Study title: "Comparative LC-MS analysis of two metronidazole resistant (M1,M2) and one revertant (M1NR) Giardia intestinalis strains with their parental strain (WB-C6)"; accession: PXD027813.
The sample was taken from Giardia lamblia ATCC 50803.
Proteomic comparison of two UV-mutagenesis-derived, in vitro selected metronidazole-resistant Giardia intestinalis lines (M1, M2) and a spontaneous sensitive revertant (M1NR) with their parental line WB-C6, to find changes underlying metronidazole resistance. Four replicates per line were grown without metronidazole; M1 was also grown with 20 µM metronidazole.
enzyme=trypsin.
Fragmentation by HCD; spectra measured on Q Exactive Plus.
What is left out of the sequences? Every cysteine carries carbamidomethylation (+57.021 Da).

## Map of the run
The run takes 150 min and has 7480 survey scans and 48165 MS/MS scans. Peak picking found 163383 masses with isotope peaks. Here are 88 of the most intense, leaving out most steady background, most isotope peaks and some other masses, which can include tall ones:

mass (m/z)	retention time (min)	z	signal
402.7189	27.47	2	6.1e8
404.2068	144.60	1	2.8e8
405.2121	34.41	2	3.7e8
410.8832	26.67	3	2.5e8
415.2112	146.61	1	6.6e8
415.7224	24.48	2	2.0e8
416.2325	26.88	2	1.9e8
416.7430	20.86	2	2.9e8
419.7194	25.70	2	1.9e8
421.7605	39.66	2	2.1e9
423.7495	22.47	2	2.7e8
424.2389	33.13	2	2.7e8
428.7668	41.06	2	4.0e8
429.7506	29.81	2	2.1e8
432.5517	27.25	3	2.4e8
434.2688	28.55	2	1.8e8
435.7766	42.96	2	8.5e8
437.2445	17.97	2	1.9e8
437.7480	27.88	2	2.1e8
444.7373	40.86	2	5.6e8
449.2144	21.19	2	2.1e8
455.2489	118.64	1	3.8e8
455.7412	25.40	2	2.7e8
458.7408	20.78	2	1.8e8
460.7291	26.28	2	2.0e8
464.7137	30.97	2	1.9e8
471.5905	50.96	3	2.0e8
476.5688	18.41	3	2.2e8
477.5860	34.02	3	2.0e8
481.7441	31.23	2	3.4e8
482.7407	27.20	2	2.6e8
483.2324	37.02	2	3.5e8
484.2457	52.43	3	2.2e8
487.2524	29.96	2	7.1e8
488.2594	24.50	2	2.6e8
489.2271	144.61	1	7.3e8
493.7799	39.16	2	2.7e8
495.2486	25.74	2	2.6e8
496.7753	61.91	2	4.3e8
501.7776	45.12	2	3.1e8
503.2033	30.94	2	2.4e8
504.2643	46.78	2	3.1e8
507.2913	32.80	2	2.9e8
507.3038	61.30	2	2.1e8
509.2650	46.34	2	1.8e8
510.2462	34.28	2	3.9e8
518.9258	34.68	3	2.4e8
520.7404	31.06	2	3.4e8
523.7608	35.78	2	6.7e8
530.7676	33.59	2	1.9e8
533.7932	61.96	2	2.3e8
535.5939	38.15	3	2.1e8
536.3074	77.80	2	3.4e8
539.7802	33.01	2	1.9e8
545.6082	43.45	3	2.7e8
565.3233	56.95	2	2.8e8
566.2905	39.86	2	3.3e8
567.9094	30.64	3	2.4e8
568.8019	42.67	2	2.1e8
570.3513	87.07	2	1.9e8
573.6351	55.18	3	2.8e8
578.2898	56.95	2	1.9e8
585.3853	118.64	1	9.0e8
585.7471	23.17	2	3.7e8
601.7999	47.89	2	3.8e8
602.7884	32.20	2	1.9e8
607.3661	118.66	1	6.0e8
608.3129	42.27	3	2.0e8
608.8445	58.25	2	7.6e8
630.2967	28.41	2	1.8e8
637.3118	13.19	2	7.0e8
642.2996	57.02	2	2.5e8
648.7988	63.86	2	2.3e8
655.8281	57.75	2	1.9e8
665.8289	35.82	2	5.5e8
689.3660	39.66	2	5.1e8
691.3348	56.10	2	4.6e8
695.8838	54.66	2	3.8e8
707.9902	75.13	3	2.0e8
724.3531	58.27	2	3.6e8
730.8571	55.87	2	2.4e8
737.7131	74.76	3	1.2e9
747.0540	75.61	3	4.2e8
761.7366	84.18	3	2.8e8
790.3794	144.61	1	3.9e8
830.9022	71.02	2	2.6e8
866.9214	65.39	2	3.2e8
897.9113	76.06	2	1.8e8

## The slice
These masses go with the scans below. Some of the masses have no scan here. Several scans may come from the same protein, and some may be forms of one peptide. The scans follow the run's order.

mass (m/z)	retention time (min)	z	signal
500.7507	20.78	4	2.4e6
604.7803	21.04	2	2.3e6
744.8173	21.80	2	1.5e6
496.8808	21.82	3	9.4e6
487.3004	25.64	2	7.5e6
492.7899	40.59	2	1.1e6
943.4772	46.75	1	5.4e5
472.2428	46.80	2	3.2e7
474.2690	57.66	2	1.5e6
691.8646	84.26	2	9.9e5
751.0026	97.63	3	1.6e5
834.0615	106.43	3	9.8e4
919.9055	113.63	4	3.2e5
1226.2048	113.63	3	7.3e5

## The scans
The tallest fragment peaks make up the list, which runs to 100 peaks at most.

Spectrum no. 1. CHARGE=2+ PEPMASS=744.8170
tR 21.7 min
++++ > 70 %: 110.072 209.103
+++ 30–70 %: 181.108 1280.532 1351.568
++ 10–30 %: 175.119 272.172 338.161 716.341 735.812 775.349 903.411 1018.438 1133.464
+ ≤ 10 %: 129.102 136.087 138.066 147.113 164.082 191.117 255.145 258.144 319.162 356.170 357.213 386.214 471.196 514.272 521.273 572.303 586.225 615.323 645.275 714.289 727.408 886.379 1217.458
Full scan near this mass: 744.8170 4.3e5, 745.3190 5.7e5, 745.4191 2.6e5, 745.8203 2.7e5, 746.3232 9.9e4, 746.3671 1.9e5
Peaks accounted for: imm(H) (110.072) | y1 (175.119) | a2 (181.108) | b2 (209.103) | y2-NH3 (255.145) | y2 (272.172) | b3-H2O (338.161) | b3 (356.170) | y3 (386.214) | b4 (471.196) | y5 (514.272) | b5 (586.225) | y6 (615.323) | b6 (714.289) | prec-H2O^2+ (735.812) | y7 (775.349) | y8-NH3 (886.379) | y8 (903.411) | y9 (1018.438) | y10 (1133.464) | b11 (1217.458) | y11 (1280.532) | y12 (1351.568)
Peptide matches:
  HAFDDQCTGANPR: confident, 99%
Protein: Aldehyde-alcohol dehydrogenase (GL50803_0093358, A8B3J7)

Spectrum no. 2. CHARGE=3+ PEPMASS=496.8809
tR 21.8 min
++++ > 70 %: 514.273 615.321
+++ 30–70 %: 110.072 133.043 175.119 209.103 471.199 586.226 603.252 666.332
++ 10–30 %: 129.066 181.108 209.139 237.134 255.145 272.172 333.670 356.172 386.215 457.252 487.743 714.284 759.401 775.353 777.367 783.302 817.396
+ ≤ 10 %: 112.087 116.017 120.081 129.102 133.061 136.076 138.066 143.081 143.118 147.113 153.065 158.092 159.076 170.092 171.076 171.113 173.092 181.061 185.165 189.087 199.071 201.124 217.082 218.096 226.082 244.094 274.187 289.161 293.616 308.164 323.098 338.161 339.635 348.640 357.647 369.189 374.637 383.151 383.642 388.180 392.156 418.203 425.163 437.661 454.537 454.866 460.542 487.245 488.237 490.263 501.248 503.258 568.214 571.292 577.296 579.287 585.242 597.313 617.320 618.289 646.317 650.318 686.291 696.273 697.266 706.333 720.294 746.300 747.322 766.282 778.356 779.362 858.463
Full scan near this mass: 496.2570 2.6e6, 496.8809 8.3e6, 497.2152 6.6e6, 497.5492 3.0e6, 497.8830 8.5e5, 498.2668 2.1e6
The same neutral mass as scan 1, in a different charge state and at about the same time. The peaks in common include that scan's b5, b6, y1, y2, y3, y5, y6 and y7.
Peaks accounted for: imm(H) (110.072) | imm(R-NH3) (112.087) | imm(F) (120.081) | int. GA (129.066) | imm(C(cam)) (133.043) | y1-NH3 (158.092) | int. TG (159.076) | y1 (175.119) | a2 (181.108) | b2 (209.103) | int. DQ (244.094) | y2-NH3 (255.145) | y2 (272.172) | b5^2+ (293.616) | y6^2+ (308.164) | b3-H2O (338.161) | b6-H2O^2+ (348.640) | b3 (356.172) | b6^2+ (357.647) | y3-NH3 (369.189) | y3 (386.215) | y7^2+ (388.180) | b7^2+ (437.661) | y4 (457.252) | b4 (471.199) | y5 (514.273) | b5-H2O (568.214) | b5 (586.226) | y6-H2O (597.313) | y6 (615.321) | a6 (686.291) | b6-H2O (696.273) | b6 (714.284) | y7 (775.353)
Peptide matches:
  HAFDDQCTGANPR: confident, 99%
Protein: Aldehyde-alcohol dehydrogenase (GL50803_0093358, A8B3J7)

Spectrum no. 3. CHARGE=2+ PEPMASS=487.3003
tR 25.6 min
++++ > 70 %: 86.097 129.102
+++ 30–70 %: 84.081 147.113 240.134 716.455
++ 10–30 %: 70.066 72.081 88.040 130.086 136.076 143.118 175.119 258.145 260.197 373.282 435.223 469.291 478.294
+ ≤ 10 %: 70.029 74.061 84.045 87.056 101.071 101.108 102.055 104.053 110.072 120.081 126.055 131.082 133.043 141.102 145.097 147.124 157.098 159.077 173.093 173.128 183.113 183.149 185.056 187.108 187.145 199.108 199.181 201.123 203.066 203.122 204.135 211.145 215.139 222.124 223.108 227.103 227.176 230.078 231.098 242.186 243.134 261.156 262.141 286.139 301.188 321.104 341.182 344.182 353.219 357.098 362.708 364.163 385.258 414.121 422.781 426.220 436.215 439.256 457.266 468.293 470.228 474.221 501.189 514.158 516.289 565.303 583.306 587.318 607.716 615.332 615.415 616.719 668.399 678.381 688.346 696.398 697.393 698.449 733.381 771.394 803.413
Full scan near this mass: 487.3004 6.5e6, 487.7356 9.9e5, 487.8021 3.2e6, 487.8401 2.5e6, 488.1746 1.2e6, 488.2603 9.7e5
Peaks accounted for: imm(T) (74.061) | imm(E-H2O) (84.045) | imm(K-NH3) (84.081) | imm(L/I) (86.097) | imm(K) (101.108) | a1 (102.055) | y1-H2O (129.102) | y1-NH3 (130.086) | y1 (147.113) | b2-H2O (240.134) | y2-H2O (242.186) | b2 (258.145) | y2 (260.197) | b3-H2O (341.182) | int. TEI (344.182) | y3 (373.282) | y7^2+ (422.781) | int. TEIL (457.266) | b4-H2O (470.228) | prec-H2O^2+ (478.294) | b5-H2O (583.306) | b6-H2O (696.398) | y6-H2O (698.449) | y6 (716.455)
Peptide matches:
  EKTEILIK: confident, 99%
Protein: Aldehyde-alcohol dehydrogenase (GL50803_0093358, A8B3J7)

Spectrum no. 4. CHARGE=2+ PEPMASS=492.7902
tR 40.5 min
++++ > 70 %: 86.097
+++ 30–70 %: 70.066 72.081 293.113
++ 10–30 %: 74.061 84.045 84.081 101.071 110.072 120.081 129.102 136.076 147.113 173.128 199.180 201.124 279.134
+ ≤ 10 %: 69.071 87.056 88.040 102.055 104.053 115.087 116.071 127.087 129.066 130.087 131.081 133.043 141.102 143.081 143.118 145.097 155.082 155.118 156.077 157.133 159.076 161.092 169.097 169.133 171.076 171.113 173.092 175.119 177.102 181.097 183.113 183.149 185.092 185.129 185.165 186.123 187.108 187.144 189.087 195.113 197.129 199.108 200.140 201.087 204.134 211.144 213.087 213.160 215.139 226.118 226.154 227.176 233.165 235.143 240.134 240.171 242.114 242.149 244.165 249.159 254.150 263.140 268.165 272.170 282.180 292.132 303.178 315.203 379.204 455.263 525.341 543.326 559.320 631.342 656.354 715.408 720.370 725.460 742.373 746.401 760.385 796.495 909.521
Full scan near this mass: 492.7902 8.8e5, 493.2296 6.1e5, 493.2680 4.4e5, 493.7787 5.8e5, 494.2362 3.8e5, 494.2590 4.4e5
Peaks accounted for: imm(P) (70.066) | imm(T) (74.061) | imm(K-NH3) (84.081) | imm(L/I) (86.097) | y1-H2O (129.102) | y1-NH3 (130.087) | y1 (147.113) | a2 (161.092) | b2-H2O (171.076) | b2 (189.087) | y2-H2O (226.154) | b3-H2O (242.114) | y2 (244.165) | int. PIA (282.180) | y3 (315.203) | y5 (525.341) | y7 (725.460) | y8 (796.495)
Peptide matches:
  STASLPIAPK: confident, 99%
Protein: Ankyrin repeat protein 1 (GL50803_0016390, A0A644F2P7)

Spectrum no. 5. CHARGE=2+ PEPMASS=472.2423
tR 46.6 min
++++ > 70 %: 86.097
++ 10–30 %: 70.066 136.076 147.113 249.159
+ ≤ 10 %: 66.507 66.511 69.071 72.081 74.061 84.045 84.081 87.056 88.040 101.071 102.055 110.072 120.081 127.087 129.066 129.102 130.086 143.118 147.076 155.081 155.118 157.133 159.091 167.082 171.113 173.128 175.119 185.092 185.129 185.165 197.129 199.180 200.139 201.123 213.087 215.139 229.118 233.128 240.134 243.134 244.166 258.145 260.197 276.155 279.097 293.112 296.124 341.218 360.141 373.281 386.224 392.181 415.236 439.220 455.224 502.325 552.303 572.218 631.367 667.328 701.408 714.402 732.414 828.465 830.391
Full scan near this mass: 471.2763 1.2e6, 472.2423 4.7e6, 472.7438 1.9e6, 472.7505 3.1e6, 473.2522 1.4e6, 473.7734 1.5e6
Peaks accounted for: imm(E-H2O) (84.045) | imm(K-NH3) (84.081) | imm(L/I) (86.097) | imm(D) (88.040) | imm(E) (102.055) | y1-H2O (129.102) | y1-NH3 (130.086) | imm(Y) (136.076) | y1 (147.113) | int. DL-CO (201.123) | int. DL (229.118) | a2 (249.159) | y2-H2O (258.145) | y2 (276.155) | int. YD (279.097) | int. YE (293.112) | b3 (392.181) | y3 (439.220) | y4 (552.303) | y5 (667.328) | y6 (830.391)
Peptide matches:
  IYDLYEK: confident, 99%
Protein: Aldehyde-alcohol dehydrogenase (GL50803_0093358, A8B3J7)

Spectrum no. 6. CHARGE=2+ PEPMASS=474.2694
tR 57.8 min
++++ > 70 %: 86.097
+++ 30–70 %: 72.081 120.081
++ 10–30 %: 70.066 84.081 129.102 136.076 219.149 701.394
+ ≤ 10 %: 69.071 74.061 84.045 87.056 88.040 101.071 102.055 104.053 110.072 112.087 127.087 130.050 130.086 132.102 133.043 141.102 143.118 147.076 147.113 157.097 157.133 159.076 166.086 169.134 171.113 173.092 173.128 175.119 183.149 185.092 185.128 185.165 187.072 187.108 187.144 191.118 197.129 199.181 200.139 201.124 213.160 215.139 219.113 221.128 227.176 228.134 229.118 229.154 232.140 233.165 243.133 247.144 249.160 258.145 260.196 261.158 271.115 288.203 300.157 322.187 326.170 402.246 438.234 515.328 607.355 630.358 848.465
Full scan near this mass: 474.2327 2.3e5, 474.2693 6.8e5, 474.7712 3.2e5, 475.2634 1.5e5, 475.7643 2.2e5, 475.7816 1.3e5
Peaks accounted for: imm(V) (72.081) | imm(L/I) (86.097) | imm(N) (87.056) | imm(D) (88.040) | imm(R-NH3) (112.087) | imm(F) (120.081) | int. AD-CO (159.076) | y1 (175.119) | int. AD (187.072) | int. FA-CO (191.118) | int. II-CO (199.181) | int. IN-CO (200.139) | int. DI-CO (201.124) | int. FA (219.113) | a2 (219.149) | int. II (227.176) | int. IN (228.134) | int. DI (229.118) | b2 (247.144) | int. ADI (300.157) | y3 (402.246) | y4 (515.328) | y5 (630.358) | y6 (701.394) | y7 (848.465)
Peptide matches:
  VFADIINR: confident, 98%
Protein: Ankyrin repeat protein 1 (GL50803_0016390, A0A644F2P7)

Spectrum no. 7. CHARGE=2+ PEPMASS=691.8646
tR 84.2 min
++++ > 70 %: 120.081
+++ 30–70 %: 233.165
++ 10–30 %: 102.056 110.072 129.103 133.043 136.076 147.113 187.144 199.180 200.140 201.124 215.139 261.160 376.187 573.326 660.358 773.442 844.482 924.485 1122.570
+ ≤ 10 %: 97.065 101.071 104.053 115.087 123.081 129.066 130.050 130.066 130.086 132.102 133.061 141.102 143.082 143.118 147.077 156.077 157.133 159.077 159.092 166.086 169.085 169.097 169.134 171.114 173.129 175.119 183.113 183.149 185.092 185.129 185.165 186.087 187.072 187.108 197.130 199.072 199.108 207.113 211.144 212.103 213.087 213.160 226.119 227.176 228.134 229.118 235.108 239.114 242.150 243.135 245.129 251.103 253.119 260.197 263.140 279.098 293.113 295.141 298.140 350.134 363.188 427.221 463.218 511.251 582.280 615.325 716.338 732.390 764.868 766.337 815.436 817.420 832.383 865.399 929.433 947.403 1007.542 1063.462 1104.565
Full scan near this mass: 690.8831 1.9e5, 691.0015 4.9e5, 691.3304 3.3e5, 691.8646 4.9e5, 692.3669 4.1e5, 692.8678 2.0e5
Peaks accounted for: imm(F) (120.081) | y1-H2O (129.103) | y1-NH3 (130.086) | imm(Y) (136.076) | y1 (147.113) | int. AL-CO (157.133) | int. LS-CO (173.129) | int. LS-H2O (183.113) | int. PL-CO (183.149) | int. SP (185.092) | int. AL (185.129) | int. LT-CO (187.144) | int. LT-H2O (197.130) | int. LS (201.124) | int. YA-CO (207.113) | int. PL (211.144) | int. LT (215.139) | int. LD (229.118) | a2 (233.165) | int. YA (235.108) | int. DY-CO (251.103) | b2 (261.160) | int. DY (279.098) | int. DYA (350.134) | y3 (363.188) | b3 (376.187) | int. PLTD (427.221) | int. LDYA (463.218) | y5 (573.326) | y6 (660.358) | y7 (773.442) | y8 (844.482) | y9 (1007.542) | y10-H2O (1104.565) | y10 (1122.570)
Peptide matches:
  FLDYALSPLTDK: confident, 99%
Protein: Ankyrin repeat protein 1 (GL50803_0016390, A0A644F2P7)

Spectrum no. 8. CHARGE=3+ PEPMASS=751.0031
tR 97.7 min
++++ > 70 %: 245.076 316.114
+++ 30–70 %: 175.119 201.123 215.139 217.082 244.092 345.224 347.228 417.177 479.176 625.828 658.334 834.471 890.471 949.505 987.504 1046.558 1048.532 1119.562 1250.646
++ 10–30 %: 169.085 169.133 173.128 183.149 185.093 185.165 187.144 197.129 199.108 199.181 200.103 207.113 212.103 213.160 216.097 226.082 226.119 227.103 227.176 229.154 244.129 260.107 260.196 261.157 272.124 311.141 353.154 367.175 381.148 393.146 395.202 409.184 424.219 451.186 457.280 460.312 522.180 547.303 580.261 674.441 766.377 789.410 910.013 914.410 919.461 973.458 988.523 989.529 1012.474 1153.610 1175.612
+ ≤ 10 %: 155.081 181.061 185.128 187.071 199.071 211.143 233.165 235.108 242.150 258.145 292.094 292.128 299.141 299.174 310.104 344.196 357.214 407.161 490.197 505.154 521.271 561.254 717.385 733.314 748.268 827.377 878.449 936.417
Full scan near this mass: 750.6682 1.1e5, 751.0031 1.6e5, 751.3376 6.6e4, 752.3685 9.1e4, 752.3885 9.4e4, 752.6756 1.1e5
Peaks accounted for: a2 (217.082) | b2 (245.076) | y2 (260.196) | b3 (316.114) | y3 (347.228) | int. DPGF (417.177) | y4 (460.312) | b4 (479.176) | int. DCTI (490.197) | int. YNED (522.180) | y11^2+ (625.828) | y6 (674.441) | y7 (834.471) | y8 (949.505) | y11 (1250.646)
Peptide matches:
  DEAYYNEDPGFDCTILSLK picked at isotope +1: fairly confident, 95%
Protein: Ankyrin repeat protein 1 (GL50803_0016390, A0A644F2P7)

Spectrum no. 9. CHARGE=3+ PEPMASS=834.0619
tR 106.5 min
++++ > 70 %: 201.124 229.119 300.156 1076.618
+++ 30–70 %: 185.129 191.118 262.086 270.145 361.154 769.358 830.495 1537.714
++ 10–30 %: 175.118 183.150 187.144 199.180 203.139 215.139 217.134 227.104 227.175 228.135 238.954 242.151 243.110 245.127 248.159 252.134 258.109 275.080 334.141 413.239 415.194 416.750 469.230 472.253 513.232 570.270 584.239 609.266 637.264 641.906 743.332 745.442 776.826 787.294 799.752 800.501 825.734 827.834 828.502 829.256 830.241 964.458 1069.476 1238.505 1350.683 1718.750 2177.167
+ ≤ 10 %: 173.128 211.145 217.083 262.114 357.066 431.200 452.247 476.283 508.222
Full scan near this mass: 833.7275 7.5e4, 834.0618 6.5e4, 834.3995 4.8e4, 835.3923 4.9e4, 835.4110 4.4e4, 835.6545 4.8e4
Peaks accounted for: y2 (248.159) | b2 (262.086) | b3 (361.154) | y7^2+ (416.750) | b4 (508.222) | a5 (609.266) | b5 (637.264) | y9 (1076.618) | y11 (1350.683)
Peptide matches:
  TCVFEPATENCNPFPLFNITK picked at isotope +1: fairly confident, 90%
Protein: Ankyrin repeat protein 1 (GL50803_0016390, A0A644F2P7)

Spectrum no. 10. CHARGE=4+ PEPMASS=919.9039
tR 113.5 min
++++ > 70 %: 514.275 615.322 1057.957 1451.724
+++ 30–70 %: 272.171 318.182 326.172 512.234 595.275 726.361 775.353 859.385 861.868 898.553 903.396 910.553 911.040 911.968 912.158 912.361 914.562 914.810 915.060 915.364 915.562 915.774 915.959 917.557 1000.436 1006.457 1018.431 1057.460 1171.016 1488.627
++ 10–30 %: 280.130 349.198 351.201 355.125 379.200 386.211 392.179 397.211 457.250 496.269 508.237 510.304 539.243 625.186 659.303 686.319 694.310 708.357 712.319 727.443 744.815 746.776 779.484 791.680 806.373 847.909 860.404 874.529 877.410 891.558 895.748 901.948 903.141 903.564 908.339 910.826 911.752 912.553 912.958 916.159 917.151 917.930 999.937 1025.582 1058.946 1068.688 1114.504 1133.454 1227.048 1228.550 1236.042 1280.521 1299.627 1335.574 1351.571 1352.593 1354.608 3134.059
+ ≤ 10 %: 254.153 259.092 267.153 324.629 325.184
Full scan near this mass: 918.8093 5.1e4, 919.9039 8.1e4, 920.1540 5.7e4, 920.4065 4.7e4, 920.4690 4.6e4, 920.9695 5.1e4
Peaks accounted for: y2 (272.171) | b3-H2O (280.130) | int. PVE (326.172) | b4-H2O (379.200) | y3 (386.211) | int. LDY (392.179) | b4 (397.211) | y4 (457.250) | b5-H2O (508.237) | int. PVEAD (512.234) | y5 (514.275) | y6 (615.322) | int. PVEADF (659.303) | b7-H2O (694.310) | b7 (712.319) | y13^2+ (744.815) | y7 (775.353) | b8 (859.385) | y15^2+ (861.868) | y8 (903.396) | y17^2+ (999.937) | y9-H2O (1000.436) | b9 (1006.457) | y9 (1018.431) | y18^2+ (1057.460) | y18^2+ 13C (1057.957) | y10 (1133.454) | y20^2+ (1171.016) | y21-NH3^2+ (1227.048) | y11 (1280.521) | b12 (1335.574) | y12 (1351.571) | y13 (1488.627)
Peptide matches:
  EAPVEADFFAEENLDYLAYHAFDDQCTGANPR picked at isotope +1: confident, 98%
Protein: Aldehyde-alcohol dehydrogenase (GL50803_0093358, A8B3J7)

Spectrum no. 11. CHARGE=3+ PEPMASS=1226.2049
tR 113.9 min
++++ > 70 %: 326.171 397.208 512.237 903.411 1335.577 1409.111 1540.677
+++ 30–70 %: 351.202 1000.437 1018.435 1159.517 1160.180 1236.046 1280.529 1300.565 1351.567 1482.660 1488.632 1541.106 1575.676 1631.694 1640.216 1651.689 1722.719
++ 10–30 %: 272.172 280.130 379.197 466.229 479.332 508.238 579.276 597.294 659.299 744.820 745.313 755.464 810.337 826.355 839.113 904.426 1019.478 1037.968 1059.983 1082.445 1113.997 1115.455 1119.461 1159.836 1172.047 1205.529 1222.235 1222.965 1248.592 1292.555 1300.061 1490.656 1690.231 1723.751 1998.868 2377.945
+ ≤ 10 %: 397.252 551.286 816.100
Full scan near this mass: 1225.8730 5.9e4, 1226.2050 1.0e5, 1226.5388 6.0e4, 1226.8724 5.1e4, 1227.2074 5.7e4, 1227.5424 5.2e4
Peaks accounted for: y2 (272.172) | b3-H2O (280.130) | int. PVE (326.171) | b4-H2O (379.197) | b4 (397.208) | b5-H2O (508.238) | int. PVEAD (512.237) | b6-H2O (579.276) | b6 (597.294) | int. PVEADF (659.299) | y13^2+ (744.820) | y14^2+ (826.355) | y8 (903.411) | y9-H2O (1000.437) | y9 (1018.435) | y19^2+ (1113.997) | y10-H2O (1115.455) | y11 (1280.529) | y22^2+ (1300.061) | y22^2+ 13C (1300.565) | b12 (1335.577) | y12 (1351.567) | y24^2+ (1409.111) | y25^2+ (1482.660) | y13 (1488.632) | y27^2+ (1575.676) | y28-NH3^2+ (1631.694) | y28^2+ (1640.216) | y14 (1651.689) | y15 (1722.719) | y17 (1998.868)
Peptide matches:
  EAPVEADFFAEENLDYLAYHAFDDQCTGANPR picked at isotope +1: confident, 99%
Protein: Aldehyde-alcohol dehydrogenase (GL50803_0093358, A8B3J7)

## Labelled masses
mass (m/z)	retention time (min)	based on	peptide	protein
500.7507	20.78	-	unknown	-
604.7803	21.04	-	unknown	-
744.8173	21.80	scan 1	HAFDDQCTGANPR	Aldehyde-alcohol dehydrogenase (A8B3J7)
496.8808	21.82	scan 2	HAFDDQCTGANPR	Aldehyde-alcohol dehydrogenase (A8B3J7)
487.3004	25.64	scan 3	EKTEILIK	Aldehyde-alcohol dehydrogenase (A8B3J7)
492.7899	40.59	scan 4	STASLPIAPK	Ankyrin repeat protein 1 (A0A644F2P7)
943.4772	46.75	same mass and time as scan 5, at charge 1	IYDLYEK	Aldehyde-alcohol dehydrogenase (A8B3J7)
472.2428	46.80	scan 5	IYDLYEK	Aldehyde-alcohol dehydrogenase (A8B3J7)
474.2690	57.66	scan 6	VFADIINR	Ankyrin repeat protein 1 (A0A644F2P7)
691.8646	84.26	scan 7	FLDYALSPLTDK	Ankyrin repeat protein 1 (A0A644F2P7)
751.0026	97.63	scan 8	DEAYYNEDPGFDCTILSLK picked at isotope +1	Ankyrin repeat protein 1 (A0A644F2P7)
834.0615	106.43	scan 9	TCVFEPATENCNPFPLFNITK picked at isotope +1	Ankyrin repeat protein 1 (A0A644F2P7)
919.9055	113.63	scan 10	EAPVEADFFAEENLDYLAYHAFDDQCTGANPR picked at isotope +1	Aldehyde-alcohol dehydrogenase (A8B3J7)
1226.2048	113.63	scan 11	EAPVEADFFAEENLDYLAYHAFDDQCTGANPR picked at isotope +1	Aldehyde-alcohol dehydrogenase (A8B3J7)

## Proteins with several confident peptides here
- Scans 1, 2, 3, 5, 10 and 11: 4 peptides of Aldehyde-alcohol dehydrogenase (GL50803_0093358, A8B3J7). These scans cover residues 815-822, 824-830 and 842-873 of its 888 residues.
- Scans 4, 6, 7, 8 and 9: 5 peptides of Ankyrin repeat protein 1 (GL50803_0016390, A0A644F2P7). These scans cover residues 633-653, 921-928, 943-954, 1196-1205 and 2343-2361 of its 2703 residues.